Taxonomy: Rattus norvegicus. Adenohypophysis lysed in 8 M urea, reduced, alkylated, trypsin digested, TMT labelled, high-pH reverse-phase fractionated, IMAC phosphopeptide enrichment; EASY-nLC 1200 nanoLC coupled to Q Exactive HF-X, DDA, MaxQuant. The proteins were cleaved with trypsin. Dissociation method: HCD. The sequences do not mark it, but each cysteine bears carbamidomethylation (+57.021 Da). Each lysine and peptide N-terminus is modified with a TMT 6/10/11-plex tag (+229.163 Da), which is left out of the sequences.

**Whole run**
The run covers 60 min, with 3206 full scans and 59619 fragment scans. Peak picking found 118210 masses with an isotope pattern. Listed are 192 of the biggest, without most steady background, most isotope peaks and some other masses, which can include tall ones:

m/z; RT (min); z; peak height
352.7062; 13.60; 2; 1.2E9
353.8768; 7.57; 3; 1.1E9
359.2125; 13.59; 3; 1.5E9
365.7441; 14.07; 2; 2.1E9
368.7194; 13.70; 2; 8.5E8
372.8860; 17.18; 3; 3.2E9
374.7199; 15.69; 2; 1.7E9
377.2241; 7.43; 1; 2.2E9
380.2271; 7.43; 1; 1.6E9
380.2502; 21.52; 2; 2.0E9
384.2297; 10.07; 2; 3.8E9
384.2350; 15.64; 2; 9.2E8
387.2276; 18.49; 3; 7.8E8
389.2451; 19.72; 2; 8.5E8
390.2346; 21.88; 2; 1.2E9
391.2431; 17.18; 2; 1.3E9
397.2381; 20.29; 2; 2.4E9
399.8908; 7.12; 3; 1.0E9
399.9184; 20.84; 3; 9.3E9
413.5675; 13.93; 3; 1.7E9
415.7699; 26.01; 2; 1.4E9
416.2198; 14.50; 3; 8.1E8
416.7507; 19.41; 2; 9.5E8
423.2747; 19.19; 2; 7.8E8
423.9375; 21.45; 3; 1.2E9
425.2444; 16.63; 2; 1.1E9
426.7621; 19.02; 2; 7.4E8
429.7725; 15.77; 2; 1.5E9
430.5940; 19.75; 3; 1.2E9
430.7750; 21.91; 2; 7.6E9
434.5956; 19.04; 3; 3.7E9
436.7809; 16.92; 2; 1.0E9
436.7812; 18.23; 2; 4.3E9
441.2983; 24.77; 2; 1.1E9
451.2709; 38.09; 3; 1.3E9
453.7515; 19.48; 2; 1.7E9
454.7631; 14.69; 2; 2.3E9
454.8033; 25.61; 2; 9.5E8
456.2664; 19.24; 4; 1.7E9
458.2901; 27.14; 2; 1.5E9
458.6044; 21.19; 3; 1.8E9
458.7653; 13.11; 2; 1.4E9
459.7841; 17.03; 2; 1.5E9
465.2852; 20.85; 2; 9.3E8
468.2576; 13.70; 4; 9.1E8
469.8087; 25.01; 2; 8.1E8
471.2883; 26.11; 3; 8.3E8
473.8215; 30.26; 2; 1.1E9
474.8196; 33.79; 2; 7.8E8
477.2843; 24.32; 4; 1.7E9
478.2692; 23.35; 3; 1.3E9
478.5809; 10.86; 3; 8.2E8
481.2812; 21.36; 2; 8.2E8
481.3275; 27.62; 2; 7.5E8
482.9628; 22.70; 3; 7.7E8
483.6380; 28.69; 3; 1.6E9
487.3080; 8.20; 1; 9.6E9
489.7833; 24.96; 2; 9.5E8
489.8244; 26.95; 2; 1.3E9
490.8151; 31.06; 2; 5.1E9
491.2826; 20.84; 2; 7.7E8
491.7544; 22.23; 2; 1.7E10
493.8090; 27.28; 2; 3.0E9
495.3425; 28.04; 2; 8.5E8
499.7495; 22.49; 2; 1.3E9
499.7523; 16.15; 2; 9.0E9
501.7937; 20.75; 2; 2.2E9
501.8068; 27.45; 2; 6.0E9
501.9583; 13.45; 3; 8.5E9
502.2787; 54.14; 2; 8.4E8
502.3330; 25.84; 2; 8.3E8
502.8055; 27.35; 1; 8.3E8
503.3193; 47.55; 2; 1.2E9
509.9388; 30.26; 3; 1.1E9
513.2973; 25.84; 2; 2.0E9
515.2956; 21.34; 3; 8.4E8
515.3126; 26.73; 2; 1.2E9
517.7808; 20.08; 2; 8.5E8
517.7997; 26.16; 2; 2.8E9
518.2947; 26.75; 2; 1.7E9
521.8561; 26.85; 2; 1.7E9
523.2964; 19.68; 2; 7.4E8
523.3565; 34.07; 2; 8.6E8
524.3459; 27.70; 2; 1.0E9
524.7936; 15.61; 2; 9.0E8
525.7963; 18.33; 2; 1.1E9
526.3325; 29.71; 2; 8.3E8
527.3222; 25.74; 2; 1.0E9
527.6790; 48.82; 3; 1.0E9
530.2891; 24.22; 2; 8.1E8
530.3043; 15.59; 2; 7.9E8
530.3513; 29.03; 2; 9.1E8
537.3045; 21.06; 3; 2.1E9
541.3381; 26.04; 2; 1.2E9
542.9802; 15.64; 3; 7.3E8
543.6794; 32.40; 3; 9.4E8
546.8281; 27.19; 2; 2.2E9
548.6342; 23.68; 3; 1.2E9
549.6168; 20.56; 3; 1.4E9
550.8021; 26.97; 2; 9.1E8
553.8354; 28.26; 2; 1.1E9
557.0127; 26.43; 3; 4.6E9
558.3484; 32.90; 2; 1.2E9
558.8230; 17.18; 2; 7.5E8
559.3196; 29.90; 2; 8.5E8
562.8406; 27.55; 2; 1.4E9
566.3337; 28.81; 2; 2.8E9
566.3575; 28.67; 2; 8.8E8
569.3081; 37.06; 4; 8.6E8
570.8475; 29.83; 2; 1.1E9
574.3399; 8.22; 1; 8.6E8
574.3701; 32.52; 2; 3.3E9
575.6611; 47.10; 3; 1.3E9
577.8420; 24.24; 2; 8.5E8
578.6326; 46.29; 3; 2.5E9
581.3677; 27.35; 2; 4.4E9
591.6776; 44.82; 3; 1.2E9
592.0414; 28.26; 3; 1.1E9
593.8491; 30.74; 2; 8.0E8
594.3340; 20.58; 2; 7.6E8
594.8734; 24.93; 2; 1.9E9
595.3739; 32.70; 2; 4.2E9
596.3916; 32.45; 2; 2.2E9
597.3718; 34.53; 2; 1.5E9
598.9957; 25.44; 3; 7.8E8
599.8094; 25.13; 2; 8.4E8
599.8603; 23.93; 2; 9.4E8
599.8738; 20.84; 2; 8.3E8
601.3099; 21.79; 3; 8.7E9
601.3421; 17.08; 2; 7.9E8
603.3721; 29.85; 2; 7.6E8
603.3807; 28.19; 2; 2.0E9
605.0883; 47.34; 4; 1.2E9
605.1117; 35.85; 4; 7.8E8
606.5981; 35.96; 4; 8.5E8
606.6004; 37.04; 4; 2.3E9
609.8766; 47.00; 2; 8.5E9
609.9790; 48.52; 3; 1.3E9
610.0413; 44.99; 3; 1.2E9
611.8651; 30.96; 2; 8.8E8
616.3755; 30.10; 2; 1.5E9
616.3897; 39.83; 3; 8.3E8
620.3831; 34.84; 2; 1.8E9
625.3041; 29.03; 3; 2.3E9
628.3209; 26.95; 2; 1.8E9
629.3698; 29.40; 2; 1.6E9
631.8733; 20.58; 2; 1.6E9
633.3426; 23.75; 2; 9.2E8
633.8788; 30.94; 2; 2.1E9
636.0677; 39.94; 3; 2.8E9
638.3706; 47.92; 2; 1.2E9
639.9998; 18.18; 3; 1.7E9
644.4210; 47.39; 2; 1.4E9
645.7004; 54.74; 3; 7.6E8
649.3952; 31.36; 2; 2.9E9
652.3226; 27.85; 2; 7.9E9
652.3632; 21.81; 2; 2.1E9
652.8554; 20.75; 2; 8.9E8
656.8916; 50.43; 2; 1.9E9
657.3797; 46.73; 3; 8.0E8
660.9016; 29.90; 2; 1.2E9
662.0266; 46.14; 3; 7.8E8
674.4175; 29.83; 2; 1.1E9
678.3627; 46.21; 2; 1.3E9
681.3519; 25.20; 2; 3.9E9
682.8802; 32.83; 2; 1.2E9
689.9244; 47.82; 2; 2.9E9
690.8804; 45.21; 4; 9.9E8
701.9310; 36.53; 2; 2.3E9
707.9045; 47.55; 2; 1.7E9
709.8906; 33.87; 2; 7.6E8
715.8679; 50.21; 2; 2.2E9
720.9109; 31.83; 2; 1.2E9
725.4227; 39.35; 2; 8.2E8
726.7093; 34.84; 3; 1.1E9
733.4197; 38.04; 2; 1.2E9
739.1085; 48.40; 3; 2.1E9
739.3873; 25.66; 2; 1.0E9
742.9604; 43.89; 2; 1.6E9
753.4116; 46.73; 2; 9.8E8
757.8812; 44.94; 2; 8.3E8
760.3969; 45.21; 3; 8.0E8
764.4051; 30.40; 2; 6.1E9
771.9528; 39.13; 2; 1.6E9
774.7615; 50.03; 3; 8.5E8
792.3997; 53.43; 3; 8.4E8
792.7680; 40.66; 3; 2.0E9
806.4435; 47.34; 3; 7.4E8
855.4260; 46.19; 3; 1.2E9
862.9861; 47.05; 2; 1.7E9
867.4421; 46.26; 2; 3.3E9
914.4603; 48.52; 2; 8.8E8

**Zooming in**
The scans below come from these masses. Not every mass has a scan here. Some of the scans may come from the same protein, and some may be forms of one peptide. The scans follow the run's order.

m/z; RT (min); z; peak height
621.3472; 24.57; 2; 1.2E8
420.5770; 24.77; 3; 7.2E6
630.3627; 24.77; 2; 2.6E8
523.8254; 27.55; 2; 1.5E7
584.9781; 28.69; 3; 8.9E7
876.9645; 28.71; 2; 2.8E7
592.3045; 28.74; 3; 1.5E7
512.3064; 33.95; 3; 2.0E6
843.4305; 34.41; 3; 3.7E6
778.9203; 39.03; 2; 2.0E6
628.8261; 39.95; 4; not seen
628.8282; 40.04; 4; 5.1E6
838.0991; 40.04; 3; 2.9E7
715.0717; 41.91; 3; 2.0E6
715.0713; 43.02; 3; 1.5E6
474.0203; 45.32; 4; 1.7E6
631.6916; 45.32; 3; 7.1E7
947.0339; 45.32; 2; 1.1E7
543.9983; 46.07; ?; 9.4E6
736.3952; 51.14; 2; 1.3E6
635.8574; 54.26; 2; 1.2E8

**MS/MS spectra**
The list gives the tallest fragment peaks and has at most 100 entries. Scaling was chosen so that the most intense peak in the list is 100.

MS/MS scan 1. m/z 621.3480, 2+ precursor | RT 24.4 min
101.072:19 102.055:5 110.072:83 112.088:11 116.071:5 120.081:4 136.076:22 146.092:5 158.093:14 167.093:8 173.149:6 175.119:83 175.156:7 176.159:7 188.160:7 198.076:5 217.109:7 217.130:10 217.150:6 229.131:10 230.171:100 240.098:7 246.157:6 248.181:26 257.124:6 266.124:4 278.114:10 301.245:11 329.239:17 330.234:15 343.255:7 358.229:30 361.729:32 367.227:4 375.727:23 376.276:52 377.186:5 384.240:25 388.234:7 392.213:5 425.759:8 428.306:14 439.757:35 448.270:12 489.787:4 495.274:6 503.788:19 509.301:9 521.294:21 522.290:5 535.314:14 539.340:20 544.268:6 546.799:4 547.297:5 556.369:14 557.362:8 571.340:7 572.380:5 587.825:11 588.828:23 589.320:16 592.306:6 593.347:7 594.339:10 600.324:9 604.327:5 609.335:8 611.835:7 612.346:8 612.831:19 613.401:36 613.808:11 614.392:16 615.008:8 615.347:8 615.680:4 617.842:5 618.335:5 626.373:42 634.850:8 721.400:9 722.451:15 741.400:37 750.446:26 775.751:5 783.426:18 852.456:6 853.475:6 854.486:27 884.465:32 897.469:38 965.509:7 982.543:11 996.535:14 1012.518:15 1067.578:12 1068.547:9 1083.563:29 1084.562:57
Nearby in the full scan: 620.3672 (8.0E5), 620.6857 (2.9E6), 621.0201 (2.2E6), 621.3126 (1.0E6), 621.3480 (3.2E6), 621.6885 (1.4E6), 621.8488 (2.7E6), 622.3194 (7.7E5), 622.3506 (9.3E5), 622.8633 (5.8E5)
Hits: {"QYVYNVAR": "98%"}
Assignments:
101.07 → Q immonium
112.09 → R-NH3 immonium
136.08 → Y immonium
158.09 → y1-NH3
175.12 → y1
229.13 → y2-NH3
230.17 → cleaved tag
246.16 → y2
330.23 → a1
358.23 → b1
377.19 → internal VYN
521.29 → b2
612.35 → precursor-H2O++
612.83 → precursor-NH3++
721.40 → y6
783.43 → b4
884.47 → y7
897.47 → b5
996.54 → b6
1067.58 → b7
Probable second peptide in the scan: VVQGHQQLDSYK (3+), giving y1 376.28, b2 428.31, y2 539.34, b3 556.37, y3 626.37, y4 741.40, b5 750.45, y5 854.49, y6 982.54

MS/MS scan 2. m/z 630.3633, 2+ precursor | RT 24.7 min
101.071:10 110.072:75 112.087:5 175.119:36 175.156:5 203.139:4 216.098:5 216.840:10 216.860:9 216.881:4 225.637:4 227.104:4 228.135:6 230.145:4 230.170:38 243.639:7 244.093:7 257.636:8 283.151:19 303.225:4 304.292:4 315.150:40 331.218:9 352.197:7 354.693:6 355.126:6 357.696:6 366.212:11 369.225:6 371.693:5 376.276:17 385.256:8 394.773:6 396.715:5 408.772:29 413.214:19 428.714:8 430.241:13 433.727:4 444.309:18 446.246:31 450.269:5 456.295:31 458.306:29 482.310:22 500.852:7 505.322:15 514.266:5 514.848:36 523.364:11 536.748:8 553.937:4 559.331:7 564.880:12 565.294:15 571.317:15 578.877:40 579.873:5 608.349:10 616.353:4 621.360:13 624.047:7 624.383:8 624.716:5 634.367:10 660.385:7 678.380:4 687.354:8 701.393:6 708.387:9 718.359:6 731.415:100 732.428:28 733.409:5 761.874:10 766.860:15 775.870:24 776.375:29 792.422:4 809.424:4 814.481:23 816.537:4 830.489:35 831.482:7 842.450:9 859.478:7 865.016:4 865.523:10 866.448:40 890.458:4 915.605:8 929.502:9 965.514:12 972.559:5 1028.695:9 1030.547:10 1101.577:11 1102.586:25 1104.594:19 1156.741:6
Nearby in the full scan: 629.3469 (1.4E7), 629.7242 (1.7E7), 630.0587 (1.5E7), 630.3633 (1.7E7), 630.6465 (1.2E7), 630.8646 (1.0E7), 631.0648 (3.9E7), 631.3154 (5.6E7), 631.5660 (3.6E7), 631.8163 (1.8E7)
Hits: {"TDLTAVPASR": "99%"}
Assignments:
112.09 → R-NH3 immonium
175.12 → y1
230.17 → cleaved tag
303.23 → a1
331.22 → b1
413.21 → y4-NH3
430.24 → y4
446.25 → b2
559.33 → b3
621.36 → precursor-H2O++
660.39 → b4
701.39 → y7
731.42 → b5
814.48 → y8
830.49 → b6
929.50 → y9
Probable second peptide in the scan: M[+15.9949]HDLNTDQENLVGTHDAPIR (4+), giving y3 385.26, y4 456.30, b2 514.27, y5 571.32, y7 809.42, y8 866.45, y9 965.51

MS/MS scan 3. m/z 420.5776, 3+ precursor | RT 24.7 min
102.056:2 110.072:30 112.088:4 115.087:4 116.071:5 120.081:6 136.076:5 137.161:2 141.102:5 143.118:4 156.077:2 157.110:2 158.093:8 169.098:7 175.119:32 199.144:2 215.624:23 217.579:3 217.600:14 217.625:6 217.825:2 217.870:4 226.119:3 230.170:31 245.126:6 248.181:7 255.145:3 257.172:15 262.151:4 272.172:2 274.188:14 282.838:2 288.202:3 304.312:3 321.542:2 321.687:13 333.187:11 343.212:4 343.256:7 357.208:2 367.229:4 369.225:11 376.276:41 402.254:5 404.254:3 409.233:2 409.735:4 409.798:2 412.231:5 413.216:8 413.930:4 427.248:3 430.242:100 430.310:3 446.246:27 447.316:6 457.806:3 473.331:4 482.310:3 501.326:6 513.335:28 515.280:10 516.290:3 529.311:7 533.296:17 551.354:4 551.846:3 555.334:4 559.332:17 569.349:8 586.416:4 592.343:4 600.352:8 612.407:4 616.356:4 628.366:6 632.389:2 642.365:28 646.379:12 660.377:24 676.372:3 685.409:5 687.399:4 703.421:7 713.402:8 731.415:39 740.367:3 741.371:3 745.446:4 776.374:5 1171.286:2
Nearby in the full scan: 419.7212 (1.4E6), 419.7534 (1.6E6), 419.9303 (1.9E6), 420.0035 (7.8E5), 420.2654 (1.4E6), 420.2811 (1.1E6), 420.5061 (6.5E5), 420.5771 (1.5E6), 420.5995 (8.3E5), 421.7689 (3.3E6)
Same neutral mass as scan 2, at another charge and at about the same time. Shared peaks include that scan's b2, b3, b4, b5, y1 and y4.
Hits: {"TDLTAVPASR": "99%"}
Assignments:
112.09 → R-NH3 immonium
141.10 → internal PA-CO
157.11 → y1-H2O
158.09 → y1-NH3
169.10 → internal PA
175.12 → y1
215.62 → y4++
230.17 → cleaved tag
245.13 → y2-NH3
262.15 → y2
333.19 → y3
412.23 → y4-H2O
413.22 → y4-NH3
430.24 → y4
446.25 → b2
529.31 → y5
559.33 → b3
600.35 → y6
642.37 → b4-H2O
660.38 → b4
703.42 → a5
713.40 → b5-H2O
731.42 → b5

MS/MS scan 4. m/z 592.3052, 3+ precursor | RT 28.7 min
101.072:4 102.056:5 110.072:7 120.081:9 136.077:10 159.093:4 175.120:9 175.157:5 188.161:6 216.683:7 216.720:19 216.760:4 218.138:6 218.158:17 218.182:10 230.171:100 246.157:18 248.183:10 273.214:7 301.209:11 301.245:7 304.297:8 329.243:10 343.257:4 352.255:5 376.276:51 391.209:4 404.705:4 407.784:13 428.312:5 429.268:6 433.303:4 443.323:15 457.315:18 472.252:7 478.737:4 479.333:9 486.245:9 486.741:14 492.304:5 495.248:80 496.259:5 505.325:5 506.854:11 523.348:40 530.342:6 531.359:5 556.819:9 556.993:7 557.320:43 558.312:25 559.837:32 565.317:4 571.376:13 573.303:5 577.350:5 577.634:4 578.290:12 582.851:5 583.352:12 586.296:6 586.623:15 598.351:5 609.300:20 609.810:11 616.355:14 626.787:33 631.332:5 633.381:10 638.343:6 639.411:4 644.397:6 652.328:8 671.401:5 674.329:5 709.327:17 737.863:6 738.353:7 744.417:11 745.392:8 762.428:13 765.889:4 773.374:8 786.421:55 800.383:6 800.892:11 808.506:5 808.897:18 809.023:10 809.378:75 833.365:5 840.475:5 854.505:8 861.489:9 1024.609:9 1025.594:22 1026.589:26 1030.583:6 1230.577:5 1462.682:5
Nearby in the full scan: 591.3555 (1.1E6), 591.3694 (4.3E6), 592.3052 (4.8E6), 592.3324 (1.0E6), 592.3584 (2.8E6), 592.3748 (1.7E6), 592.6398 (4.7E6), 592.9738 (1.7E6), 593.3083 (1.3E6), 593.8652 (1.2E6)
Hits: {"AQEIDQSNDFK and a sodium ion in place of a proton (+21.982 Da), position not fixed by the fragments": "90%"}
Assignments:
101.07 → Q immonium
102.06 → E immonium
120.08 → F immonium
230.17 → cleaved tag
273.21 → a1
301.21 → b1
376.28 → y1
429.27 → b2
486.25 → y6-H2O++
486.74 → y6-NH3++
495.25 → y6++
523.35 → y2
558.31 → b3
586.30 → precursor-H2O+++
586.62 → precursor-NH3+++
609.30 → y8++
671.40 → b4
737.86 → y10++
786.42 → b5

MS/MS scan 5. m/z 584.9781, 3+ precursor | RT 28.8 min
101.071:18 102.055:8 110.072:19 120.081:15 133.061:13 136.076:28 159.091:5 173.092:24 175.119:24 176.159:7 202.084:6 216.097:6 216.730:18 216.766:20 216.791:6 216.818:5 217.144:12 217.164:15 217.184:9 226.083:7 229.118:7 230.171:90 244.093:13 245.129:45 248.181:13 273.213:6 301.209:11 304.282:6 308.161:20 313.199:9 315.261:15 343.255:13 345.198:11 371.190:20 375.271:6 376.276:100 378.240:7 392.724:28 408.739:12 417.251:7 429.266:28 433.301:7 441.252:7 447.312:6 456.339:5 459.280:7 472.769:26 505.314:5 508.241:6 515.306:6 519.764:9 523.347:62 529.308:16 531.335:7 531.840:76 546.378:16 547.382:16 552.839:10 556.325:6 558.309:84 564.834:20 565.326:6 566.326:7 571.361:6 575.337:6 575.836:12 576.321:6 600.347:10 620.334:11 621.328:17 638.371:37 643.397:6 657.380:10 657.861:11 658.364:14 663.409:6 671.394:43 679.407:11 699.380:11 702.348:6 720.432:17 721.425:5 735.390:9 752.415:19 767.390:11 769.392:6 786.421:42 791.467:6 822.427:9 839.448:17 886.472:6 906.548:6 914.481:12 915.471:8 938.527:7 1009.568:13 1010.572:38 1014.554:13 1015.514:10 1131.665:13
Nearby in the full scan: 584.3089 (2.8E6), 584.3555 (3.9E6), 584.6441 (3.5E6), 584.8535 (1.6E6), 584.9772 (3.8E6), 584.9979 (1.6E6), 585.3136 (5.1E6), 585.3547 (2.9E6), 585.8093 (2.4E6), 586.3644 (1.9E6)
Against scan 4, the neutral mass is about 21.98 Da lighter. Shared peaks include that scan's b1, b2, b3, b4, b5, y1 and y2.
Hits: {"AQEIDQSNDFK": "99%"}
Assignments:
101.07 → Q immonium
102.06 → E immonium
120.08 → F immonium
230.17 → cleaved tag
273.21 → a1
301.21 → b1
371.19 → internal QEI
376.28 → y1
429.27 → b2
523.35 → y2
558.31 → b3
638.37 → y3
643.40 → a4
671.39 → b4
735.39 → y4-NH3
752.42 → y4
769.39 → b5-NH3
786.42 → b5
822.43 → y5-NH3
839.45 → y5
914.48 → b6

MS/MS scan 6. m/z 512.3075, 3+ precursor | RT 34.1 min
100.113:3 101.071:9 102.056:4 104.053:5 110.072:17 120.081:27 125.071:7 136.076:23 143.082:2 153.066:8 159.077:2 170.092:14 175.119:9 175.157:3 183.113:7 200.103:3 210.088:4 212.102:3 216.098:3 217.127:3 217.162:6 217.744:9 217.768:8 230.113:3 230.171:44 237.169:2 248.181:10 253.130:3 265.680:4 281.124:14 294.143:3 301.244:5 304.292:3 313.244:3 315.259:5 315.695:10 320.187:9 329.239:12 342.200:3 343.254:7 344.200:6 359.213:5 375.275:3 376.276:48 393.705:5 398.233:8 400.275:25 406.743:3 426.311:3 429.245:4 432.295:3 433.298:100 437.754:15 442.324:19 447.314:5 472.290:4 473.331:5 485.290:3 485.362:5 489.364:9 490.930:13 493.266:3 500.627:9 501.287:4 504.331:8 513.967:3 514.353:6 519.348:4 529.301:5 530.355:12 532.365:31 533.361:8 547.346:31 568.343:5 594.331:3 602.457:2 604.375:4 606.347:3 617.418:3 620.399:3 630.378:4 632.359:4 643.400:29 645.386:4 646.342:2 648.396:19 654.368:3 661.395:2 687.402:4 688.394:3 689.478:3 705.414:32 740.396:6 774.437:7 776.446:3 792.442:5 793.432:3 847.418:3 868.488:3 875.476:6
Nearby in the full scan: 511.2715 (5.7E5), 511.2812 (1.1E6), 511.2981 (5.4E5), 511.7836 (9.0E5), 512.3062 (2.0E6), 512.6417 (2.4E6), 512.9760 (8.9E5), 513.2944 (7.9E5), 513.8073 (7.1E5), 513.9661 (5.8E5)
Hits: no reliable match

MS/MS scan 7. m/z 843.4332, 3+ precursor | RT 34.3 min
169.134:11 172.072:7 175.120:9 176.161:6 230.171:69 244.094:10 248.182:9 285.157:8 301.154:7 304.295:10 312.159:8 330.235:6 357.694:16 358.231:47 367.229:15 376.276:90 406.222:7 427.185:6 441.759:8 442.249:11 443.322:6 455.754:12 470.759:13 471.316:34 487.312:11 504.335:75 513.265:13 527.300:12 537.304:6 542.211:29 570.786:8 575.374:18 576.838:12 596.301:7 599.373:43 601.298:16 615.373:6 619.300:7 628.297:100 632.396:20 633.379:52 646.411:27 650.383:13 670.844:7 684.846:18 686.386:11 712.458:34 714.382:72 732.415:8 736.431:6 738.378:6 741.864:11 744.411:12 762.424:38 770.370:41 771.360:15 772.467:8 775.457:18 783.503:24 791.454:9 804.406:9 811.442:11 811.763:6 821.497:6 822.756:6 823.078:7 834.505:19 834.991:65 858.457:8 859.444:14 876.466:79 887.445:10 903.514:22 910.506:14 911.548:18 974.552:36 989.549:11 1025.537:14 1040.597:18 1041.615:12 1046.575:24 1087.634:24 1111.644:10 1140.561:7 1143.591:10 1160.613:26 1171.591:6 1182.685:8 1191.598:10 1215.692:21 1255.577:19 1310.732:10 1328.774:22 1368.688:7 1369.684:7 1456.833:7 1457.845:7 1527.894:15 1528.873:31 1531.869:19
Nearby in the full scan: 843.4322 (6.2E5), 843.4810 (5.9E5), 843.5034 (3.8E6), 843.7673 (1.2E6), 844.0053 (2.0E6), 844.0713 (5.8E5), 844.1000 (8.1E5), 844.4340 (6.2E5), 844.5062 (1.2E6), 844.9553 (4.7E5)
Hits: {"HSM[+15.9949]LPVDDDINGLNEEQK": "99%"}
Assignments:
172.07 → internal NG
230.17 → cleaved tag
244.09 → internal NE
285.16 → internal ING
301.15 → b3++
312.16 → internal PVD
357.69 → b4++
367.23 → b1
376.28 → y1
406.22 → b5++
427.19 → internal PVDD
455.75 → b6++
487.31 → y2-NH3
504.34 → y2
513.27 → b7++
537.30 → b3-CH4SO
542.21 → internal PVDDD
570.79 → b8++
601.30 → b3
615.37 → y3-H2O
619.30 → b9-H2O++
628.30 → b9++
633.38 → y3
650.38 → b4-CH4SO
684.85 → b10++
686.39 → a4
714.38 → b4
741.86 → b11++
744.41 → y4-H2O
762.42 → y4
770.37 → b12++
811.44 → b5
858.46 → y5-H2O
859.44 → y5-NH3
876.47 → y5
910.51 → b6
989.55 → y6
1025.54 → b7
1046.58 → y7
1140.56 → b8
1143.59 → y8-NH3
1160.61 → y8
1255.58 → b9
1368.69 → b10
1369.68 → b10 isotope

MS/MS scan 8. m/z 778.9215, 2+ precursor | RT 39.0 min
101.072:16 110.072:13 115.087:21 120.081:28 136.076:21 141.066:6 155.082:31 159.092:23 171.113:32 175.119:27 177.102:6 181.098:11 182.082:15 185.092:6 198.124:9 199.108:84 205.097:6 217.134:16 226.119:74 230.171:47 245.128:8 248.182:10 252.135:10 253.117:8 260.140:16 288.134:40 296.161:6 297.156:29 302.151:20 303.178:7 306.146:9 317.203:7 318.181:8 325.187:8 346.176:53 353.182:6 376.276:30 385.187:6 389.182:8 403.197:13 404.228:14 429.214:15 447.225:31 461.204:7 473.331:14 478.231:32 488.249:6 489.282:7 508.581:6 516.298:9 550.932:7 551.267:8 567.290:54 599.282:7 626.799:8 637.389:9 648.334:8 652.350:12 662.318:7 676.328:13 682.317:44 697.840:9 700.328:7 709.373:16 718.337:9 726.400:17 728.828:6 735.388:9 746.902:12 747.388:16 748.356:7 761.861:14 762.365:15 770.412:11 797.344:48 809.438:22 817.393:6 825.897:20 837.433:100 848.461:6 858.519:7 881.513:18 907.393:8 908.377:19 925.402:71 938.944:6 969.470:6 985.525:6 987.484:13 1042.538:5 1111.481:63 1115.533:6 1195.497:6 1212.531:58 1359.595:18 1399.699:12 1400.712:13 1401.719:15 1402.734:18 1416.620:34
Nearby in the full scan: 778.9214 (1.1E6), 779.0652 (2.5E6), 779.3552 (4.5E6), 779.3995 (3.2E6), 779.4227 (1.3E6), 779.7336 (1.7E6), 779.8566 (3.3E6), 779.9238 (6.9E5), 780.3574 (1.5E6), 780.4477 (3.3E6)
Hits: {"SAQCPFGGFK": "55%"}
Assignments:
101.07 → Q immonium
120.08 → F immonium
230.17 → cleaved tag
317.20 → b1
376.28 → y1
516.30 → b3
637.39 → y4
648.33 → a4
676.33 → b4
770.41 → precursor-NH3++
881.51 → y6

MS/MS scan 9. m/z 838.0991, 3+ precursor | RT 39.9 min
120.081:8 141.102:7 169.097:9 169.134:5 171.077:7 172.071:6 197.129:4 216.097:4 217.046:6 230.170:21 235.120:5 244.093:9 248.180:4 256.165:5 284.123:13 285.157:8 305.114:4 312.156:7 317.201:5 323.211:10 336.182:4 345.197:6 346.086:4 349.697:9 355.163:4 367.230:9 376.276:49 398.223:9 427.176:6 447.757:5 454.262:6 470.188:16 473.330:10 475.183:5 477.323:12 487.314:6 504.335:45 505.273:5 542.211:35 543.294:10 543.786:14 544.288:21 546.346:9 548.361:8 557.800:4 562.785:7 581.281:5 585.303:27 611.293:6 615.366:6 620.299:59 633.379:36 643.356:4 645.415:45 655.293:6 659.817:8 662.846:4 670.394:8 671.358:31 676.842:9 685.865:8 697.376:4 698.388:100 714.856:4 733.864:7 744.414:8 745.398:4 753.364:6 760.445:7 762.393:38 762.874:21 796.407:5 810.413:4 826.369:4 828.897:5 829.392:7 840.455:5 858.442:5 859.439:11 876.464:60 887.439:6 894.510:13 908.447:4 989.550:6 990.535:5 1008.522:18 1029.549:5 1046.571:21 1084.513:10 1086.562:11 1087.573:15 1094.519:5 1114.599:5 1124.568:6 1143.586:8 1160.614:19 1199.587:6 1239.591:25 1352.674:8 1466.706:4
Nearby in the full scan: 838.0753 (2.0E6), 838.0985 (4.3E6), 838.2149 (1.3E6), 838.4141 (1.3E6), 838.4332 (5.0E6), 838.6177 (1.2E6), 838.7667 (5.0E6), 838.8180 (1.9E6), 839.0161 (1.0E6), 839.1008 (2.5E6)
Relative to scan 7, the neutral mass is about 16.00 Da lighter. The peaks in common include scan 7's b1, y1, y2, y3, y5, y6, y7 and y8. Moved by the same mass, divided by the ion's charge: that scan's b3 to 585.30, b4 to 698.39, b4++ to 349.70, b5++ to 398.22, b6 to 894.51.
Hits: {"HSMLPVDDDINGLNEEQK": "99%"}
Assignments:
169.13 → internal PV-CO
172.07 → internal NG
197.13 → internal PV
216.10 → internal NE-CO
230.17 → cleaved tag
244.09 → internal NE
285.16 → internal ING
312.16 → internal PVD
346.09 → internal DDD
349.70 → b4++
367.23 → b1
376.28 → y1
398.22 → b5++
447.76 → b6++
454.26 → b2
487.31 → y2-NH3
504.34 → y2
505.27 → b7++
542.21 → internal PVDDD
562.79 → b8++
585.30 → b3
611.29 → b9-H2O++
615.37 → y3-H2O
620.30 → b9++
633.38 → y3
655.29 → internal PVDDDI
670.39 → a4
676.84 → b10++
685.87 → y10-H2O++
698.39 → b4
733.86 → b11++
744.41 → y4-H2O
745.40 → y4-NH3
753.36 → b12-H2O++
876.46 → y5
894.51 → b6
989.55 → y6
1029.55 → y7-NH3
1046.57 → y7
1124.57 → b8
1143.59 → y8-NH3
1160.61 → y8
1239.59 → b9
1352.67 → b10
1466.71 → b11

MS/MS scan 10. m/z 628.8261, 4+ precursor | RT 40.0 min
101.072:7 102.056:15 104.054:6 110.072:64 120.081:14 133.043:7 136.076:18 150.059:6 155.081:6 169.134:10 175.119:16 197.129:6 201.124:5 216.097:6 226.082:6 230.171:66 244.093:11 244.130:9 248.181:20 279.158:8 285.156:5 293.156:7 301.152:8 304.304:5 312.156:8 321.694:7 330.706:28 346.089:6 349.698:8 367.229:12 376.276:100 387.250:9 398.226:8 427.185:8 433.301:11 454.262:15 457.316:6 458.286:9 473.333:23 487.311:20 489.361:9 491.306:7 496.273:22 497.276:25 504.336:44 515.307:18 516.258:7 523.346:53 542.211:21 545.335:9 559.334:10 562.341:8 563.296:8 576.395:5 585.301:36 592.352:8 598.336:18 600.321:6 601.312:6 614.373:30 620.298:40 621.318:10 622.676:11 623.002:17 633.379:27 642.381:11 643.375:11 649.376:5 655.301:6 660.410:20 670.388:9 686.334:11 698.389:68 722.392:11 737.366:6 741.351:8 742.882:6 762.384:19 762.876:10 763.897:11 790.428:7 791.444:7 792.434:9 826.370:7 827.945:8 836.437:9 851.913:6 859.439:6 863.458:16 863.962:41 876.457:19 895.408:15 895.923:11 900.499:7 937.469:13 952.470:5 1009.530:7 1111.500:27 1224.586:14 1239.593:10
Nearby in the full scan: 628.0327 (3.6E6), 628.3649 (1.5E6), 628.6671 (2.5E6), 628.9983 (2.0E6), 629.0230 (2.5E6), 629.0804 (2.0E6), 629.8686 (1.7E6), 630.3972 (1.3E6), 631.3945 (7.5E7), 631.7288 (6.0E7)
Same neutral mass as scan 9, in a different charge state and at about the same time. Recurring here: that scan's b4++, b5++, b9, b9++, y1, y2, y3 and y5.
Hits: {"HSMLPVDDDINGLNEEQK": "99%"}
Assignments:
101.07 → Q immonium
102.06 → E immonium
104.05 → M immonium
110.07 → H immonium
230.17 → cleaved tag
285.16 → internal ING
293.16 → b3++
312.16 → internal PVD
346.09 → internal DDD
349.70 → b4++
367.23 → b1
376.28 → y1
398.23 → b5++
427.19 → internal PVDD
454.26 → b2
487.31 → y2-NH3
496.27 → b7-H2O++
504.34 → y2
542.21 → internal PVDDD
585.30 → b3
620.30 → b9++
633.38 → y3
670.39 → a4
698.39 → b4
762.38 → b12++
859.44 → y13++
876.46 → y5
1009.53 → b7
1239.59 → b9

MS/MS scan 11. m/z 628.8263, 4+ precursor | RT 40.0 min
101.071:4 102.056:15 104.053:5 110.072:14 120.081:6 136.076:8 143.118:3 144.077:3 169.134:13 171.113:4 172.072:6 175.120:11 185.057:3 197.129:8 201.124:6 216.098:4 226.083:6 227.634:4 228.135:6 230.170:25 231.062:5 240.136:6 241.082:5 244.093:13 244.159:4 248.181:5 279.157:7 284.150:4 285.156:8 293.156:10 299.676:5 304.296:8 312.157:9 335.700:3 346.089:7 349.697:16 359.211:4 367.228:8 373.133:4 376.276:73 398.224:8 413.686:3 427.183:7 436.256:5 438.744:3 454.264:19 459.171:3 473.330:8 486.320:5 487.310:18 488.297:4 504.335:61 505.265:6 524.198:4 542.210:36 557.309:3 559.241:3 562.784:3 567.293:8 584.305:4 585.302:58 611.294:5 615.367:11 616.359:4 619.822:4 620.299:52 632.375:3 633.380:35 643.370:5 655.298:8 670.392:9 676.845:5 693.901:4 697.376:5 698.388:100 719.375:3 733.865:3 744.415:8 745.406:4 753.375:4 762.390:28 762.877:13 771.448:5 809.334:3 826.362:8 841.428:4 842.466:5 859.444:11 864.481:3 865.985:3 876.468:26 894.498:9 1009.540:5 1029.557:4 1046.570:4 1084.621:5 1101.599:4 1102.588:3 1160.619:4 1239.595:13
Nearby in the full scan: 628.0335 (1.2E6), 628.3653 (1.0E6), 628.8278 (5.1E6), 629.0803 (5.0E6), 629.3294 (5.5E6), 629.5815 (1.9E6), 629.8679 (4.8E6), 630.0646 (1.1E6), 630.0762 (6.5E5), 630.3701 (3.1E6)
The same neutral mass as scan 9, at another charge and at about the same time. Shared peaks include scan 9's b10++, b11++, y1, y2, y3, y5, y7 and y8.
Hits: {"HSMLPVDDDINGLNEEQK": "99%"}
Assignments:
101.07 → Q immonium
102.06 → E immonium
104.05 → M immonium
110.07 → H immonium
143.12 → internal GL-CO
144.08 → internal NG-CO
169.13 → internal PV-CO
171.11 → internal GL
172.07 → internal NG
197.13 → internal PV
216.10 → internal NE-CO
226.08 → internal NE-H2O
227.63 → b2++
228.14 → internal IN
230.17 → cleaved tag
231.06 → internal DD
244.09 → internal NE
244.16 → y2-NH3++
284.15 → b3-H2O++
285.16 → internal ING
293.16 → b3++
312.16 → internal PVD
346.09 → internal DDD
349.70 → b4++
367.23 → b1
373.13 → internal NEE
376.28 → y1
398.22 → b5++
427.18 → internal PVDD
436.26 → b2-H2O
454.26 → b2
459.17 → internal DDDI
487.31 → y2-NH3
504.34 → y2
505.27 → b7++
542.21 → internal PVDDD
557.31 → a3
562.78 → b8++
567.29 → b3-H2O
585.30 → b3
611.29 → b9-H2O++
615.37 → y3-H2O
616.36 → y3-NH3
620.30 → b9++
633.38 → y3
655.30 → internal PVDDDI
670.39 → a4
676.85 → b10++
698.39 → b4
733.87 → b11++
744.42 → y4-H2O
745.41 → y4-NH3
753.38 → b12-H2O++
859.44 → y5-NH3
876.47 → y5
894.50 → b6
1009.54 → b7
1029.56 → y7-NH3
1046.57 → y7
1160.62 → y8
1239.60 → b9

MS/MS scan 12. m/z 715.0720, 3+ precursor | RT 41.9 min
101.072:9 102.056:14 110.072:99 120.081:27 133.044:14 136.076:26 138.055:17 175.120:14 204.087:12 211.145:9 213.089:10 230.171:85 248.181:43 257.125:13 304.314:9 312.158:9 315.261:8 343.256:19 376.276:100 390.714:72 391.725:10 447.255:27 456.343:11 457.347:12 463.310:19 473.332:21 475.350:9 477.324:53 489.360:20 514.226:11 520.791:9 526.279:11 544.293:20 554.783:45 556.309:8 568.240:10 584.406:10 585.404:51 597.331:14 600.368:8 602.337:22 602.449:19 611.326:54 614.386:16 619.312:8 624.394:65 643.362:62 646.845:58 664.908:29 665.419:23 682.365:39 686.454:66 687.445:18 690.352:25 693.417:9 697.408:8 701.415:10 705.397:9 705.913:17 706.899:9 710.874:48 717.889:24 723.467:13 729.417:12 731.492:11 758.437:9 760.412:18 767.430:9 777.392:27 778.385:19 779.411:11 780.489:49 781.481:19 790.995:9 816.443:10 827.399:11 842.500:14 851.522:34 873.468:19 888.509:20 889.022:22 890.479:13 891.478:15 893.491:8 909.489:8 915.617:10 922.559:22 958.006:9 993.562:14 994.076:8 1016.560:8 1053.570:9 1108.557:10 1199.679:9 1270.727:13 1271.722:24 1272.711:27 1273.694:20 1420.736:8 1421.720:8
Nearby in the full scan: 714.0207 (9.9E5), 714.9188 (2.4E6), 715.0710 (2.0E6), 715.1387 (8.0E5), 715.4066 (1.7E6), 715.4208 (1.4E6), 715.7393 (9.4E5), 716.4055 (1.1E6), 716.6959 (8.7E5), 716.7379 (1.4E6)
Hits: {"RAN[+0.9840]NTTYGLAAGVFTK": "55%", "RANN[+0.9840]TTYGLAAGVFTK": "40%"}
Assignments, assuming the first:
120.08 → F immonium
136.08 → Y immonium
230.17 → cleaved tag
376.28 → y1
477.32 → y2
526.28 → b7++
554.78 → b8++
611.33 → b9++
624.39 → y3
646.85 → b10++
682.37 → b11++
710.87 → b12++
723.47 → y4
729.42 → y12++
760.41 → b13++
780.49 → y5
851.52 → y6
922.56 → y7
1108.56 → b8
1420.74 → b12

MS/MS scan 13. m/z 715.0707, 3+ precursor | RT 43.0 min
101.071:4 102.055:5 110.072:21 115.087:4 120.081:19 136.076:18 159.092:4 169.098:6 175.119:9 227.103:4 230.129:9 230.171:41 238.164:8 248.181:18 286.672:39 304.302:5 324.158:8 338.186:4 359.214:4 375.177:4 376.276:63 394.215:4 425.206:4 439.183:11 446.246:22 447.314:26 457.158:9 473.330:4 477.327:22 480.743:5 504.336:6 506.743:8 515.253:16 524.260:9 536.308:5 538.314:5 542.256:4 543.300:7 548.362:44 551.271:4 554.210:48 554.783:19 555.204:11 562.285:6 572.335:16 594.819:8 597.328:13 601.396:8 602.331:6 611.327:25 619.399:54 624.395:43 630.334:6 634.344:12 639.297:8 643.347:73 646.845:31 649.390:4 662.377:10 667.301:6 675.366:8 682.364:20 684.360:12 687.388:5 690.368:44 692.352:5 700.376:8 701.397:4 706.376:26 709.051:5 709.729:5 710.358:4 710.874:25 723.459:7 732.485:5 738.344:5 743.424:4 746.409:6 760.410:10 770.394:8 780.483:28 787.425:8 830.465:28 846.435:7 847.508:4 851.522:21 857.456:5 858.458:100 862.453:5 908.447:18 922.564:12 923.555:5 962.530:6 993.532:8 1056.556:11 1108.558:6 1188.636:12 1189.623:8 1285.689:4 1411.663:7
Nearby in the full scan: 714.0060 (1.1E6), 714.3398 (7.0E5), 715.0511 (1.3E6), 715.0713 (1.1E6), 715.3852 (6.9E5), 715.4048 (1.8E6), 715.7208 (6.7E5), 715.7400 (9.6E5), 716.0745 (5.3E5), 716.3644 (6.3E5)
Hits: {"RAN[+0.9840]NTTYGLAAGVFTK": "98%"}
Assignments:
120.08 → F immonium
136.08 → Y immonium
230.17 → cleaved tag
286.67 → b3++
376.28 → y1
394.22 → b5++
477.33 → y2
554.78 → b8++
572.34 → b3
611.33 → b9++
624.40 → y3
646.85 → b10++
682.36 → b11++
710.87 → b12++
723.46 → y4
760.41 → b13++
770.39 → b5-NH3
780.48 → y5
787.43 → b5
851.52 → y6
922.56 → y7
1108.56 → b8

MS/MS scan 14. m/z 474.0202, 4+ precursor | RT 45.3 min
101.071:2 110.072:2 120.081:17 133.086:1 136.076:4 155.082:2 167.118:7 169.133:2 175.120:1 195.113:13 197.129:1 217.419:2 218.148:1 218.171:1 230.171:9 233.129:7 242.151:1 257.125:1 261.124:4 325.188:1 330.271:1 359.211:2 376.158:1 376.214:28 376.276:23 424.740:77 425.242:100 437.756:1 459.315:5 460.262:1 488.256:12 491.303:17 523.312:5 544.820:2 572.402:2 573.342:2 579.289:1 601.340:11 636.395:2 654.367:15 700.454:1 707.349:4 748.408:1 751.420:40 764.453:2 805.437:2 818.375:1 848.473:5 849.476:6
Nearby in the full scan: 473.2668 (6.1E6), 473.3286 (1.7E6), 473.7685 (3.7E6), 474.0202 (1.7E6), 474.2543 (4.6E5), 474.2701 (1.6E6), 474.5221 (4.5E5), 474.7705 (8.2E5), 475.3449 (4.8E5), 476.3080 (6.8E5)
Hits: {"EEIFGPVQQIM[+15.9949]K": "99%"}
Assignments:
101.07 → Q immonium
120.08 → F immonium
230.17 → cleaved tag
359.21 → b1
376.28 → y1
459.32 → y2-CH4SO
460.26 → a2
488.26 → b2
523.31 → y2
544.82 → y7++
572.40 → y3-CH4SO
601.34 → b3
636.40 → y3
700.45 → y4-CH4SO
748.41 → b4
764.45 → y4
805.44 → b5

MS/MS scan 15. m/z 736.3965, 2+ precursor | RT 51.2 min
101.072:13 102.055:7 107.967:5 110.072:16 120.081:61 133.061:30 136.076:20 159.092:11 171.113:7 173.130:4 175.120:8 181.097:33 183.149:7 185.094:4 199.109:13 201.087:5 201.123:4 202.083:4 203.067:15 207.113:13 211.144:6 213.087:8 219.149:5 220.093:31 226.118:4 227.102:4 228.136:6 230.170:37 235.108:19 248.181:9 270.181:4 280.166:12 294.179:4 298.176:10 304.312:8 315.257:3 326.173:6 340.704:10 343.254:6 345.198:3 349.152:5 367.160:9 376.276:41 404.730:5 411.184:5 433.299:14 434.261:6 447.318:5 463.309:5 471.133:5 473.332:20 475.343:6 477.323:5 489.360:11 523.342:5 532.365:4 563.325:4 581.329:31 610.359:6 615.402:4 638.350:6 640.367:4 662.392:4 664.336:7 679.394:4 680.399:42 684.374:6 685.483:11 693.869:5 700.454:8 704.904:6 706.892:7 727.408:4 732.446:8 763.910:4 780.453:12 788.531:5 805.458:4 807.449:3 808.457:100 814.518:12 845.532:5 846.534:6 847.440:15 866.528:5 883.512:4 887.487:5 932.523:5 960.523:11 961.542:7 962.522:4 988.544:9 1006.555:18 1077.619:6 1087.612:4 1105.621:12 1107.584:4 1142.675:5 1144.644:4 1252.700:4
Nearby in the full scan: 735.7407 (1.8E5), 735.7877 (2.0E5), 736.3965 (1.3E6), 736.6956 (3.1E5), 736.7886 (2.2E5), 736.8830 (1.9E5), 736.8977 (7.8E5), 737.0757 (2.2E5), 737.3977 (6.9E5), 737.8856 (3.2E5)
Hits: {"GFFVQPTVFSN": "99%"}
Assignments:
101.07 → Q immonium
120.08 → F immonium
133.06 → y1
202.08 → y2-H2O
203.07 → y2-NH3
220.09 → y2
230.17 → cleaved tag
280.17 → internal PTV-H2O
298.18 → internal PTV
349.15 → y3-H2O
367.16 → y3
434.26 → b2
563.33 → b3-H2O
581.33 → b3
662.39 → b4-H2O
664.34 → y6
680.40 → b4
808.46 → b5
887.49 → b6-H2O
988.54 → b7-H2O
1006.56 → b7
1087.61 → b8-H2O
1105.62 → b8
1252.70 → b9

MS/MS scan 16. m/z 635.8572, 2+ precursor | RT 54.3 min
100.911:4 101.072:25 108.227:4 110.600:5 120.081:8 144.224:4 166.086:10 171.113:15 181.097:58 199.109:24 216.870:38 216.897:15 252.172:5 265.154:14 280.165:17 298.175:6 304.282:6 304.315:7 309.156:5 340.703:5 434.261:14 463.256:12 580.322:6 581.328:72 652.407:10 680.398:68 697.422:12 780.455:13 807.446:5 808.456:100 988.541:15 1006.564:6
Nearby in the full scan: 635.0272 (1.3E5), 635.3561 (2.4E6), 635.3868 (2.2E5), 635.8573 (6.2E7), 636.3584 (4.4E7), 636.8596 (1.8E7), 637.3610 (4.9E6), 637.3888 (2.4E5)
Compared with scan 15, this peptide measures about 201.08 Da lighter. The peaks in common include scan 15's b2, b3, b4, b5 and b7. Moved by the same mass: scan 15's y3 to 166.09 (y1 here), y6 to 463.26 (y4 here).
Hits: {"GFFVQPTVF": "99%"}
Assignments:
101.07 → Q immonium
120.08 → F immonium
166.09 → y1
171.11 → internal PT-CO
181.10 → internal PT-H2O
199.11 → internal PT
265.15 → y2
280.17 → internal PTV-H2O
298.18 → internal PTV
434.26 → b2
463.26 → y4
581.33 → b3
652.41 → a4
680.40 → b4
808.46 → b5
988.54 → b7-H2O
1006.56 → b7

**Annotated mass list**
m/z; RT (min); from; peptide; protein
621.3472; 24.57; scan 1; QYVYNVAR; Ivd
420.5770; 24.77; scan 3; TDLTAVPASR; Ivd
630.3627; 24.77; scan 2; TDLTAVPASR; Ivd
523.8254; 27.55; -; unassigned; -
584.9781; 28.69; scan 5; AQEIDQSNDFK; Ivd
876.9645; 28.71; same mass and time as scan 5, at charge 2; AQEIDQSNDFK; Ivd
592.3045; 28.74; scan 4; AQEIDQSNDFK, carrying a sodium ion in place of a proton (+21.982 Da) at an undetermined site; Ivd
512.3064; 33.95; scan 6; unassigned; -
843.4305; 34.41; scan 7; HSM[+15.9949]LPVDDDINGLNEEQK; Ivd
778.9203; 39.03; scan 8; SAQCPFGGFK (uncertain); Aldh1a1, if the peptide is right
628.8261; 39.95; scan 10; HSMLPVDDDINGLNEEQK; Ivd
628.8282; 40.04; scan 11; HSMLPVDDDINGLNEEQK; Ivd
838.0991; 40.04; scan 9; HSMLPVDDDINGLNEEQK; Ivd
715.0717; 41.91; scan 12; RAN[+0.9840]NTTYGLAAGVFTK (site uncertain); Aldh1a1
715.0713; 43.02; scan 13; RAN[+0.9840]NTTYGLAAGVFTK; Aldh1a1
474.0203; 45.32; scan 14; EEIFGPVQQIM[+15.9949]K; Aldh1a1 (or a close relative)
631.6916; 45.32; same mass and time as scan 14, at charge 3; EEIFGPVQQIM[+15.9949]K; Aldh1a1 (or a close relative)
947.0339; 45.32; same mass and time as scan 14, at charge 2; EEIFGPVQQIM[+15.9949]K; Aldh1a1 (or a close relative)
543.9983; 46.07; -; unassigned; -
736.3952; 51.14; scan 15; GFFVQPTVFSN; Aldh1a1 (or a close relative)
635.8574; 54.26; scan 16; GFFVQPTVF; Aldh1a1 (or a close relative)

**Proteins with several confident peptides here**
- Scans 1, 2, 3, 4, 5, 7, 9, 10 and 11: 4 peptides of Isovaleryl-CoA dehydrogenase, mitochondrial (Ivd, P12007). These scans cover residues 31-48, 66-76, 212-221 and 339-346 of its 424 residues.
- Scans 12, 13, 14, 15 and 16: 4 peptides of Aldehyde dehydrogenase 1A1 (Aldh1a1, P51647). These scans cover residues 379-389, 399-410 and 420-435 of its 501 residues. 3 of the peptides could also come from a close relative. Scan 8 may belong here too.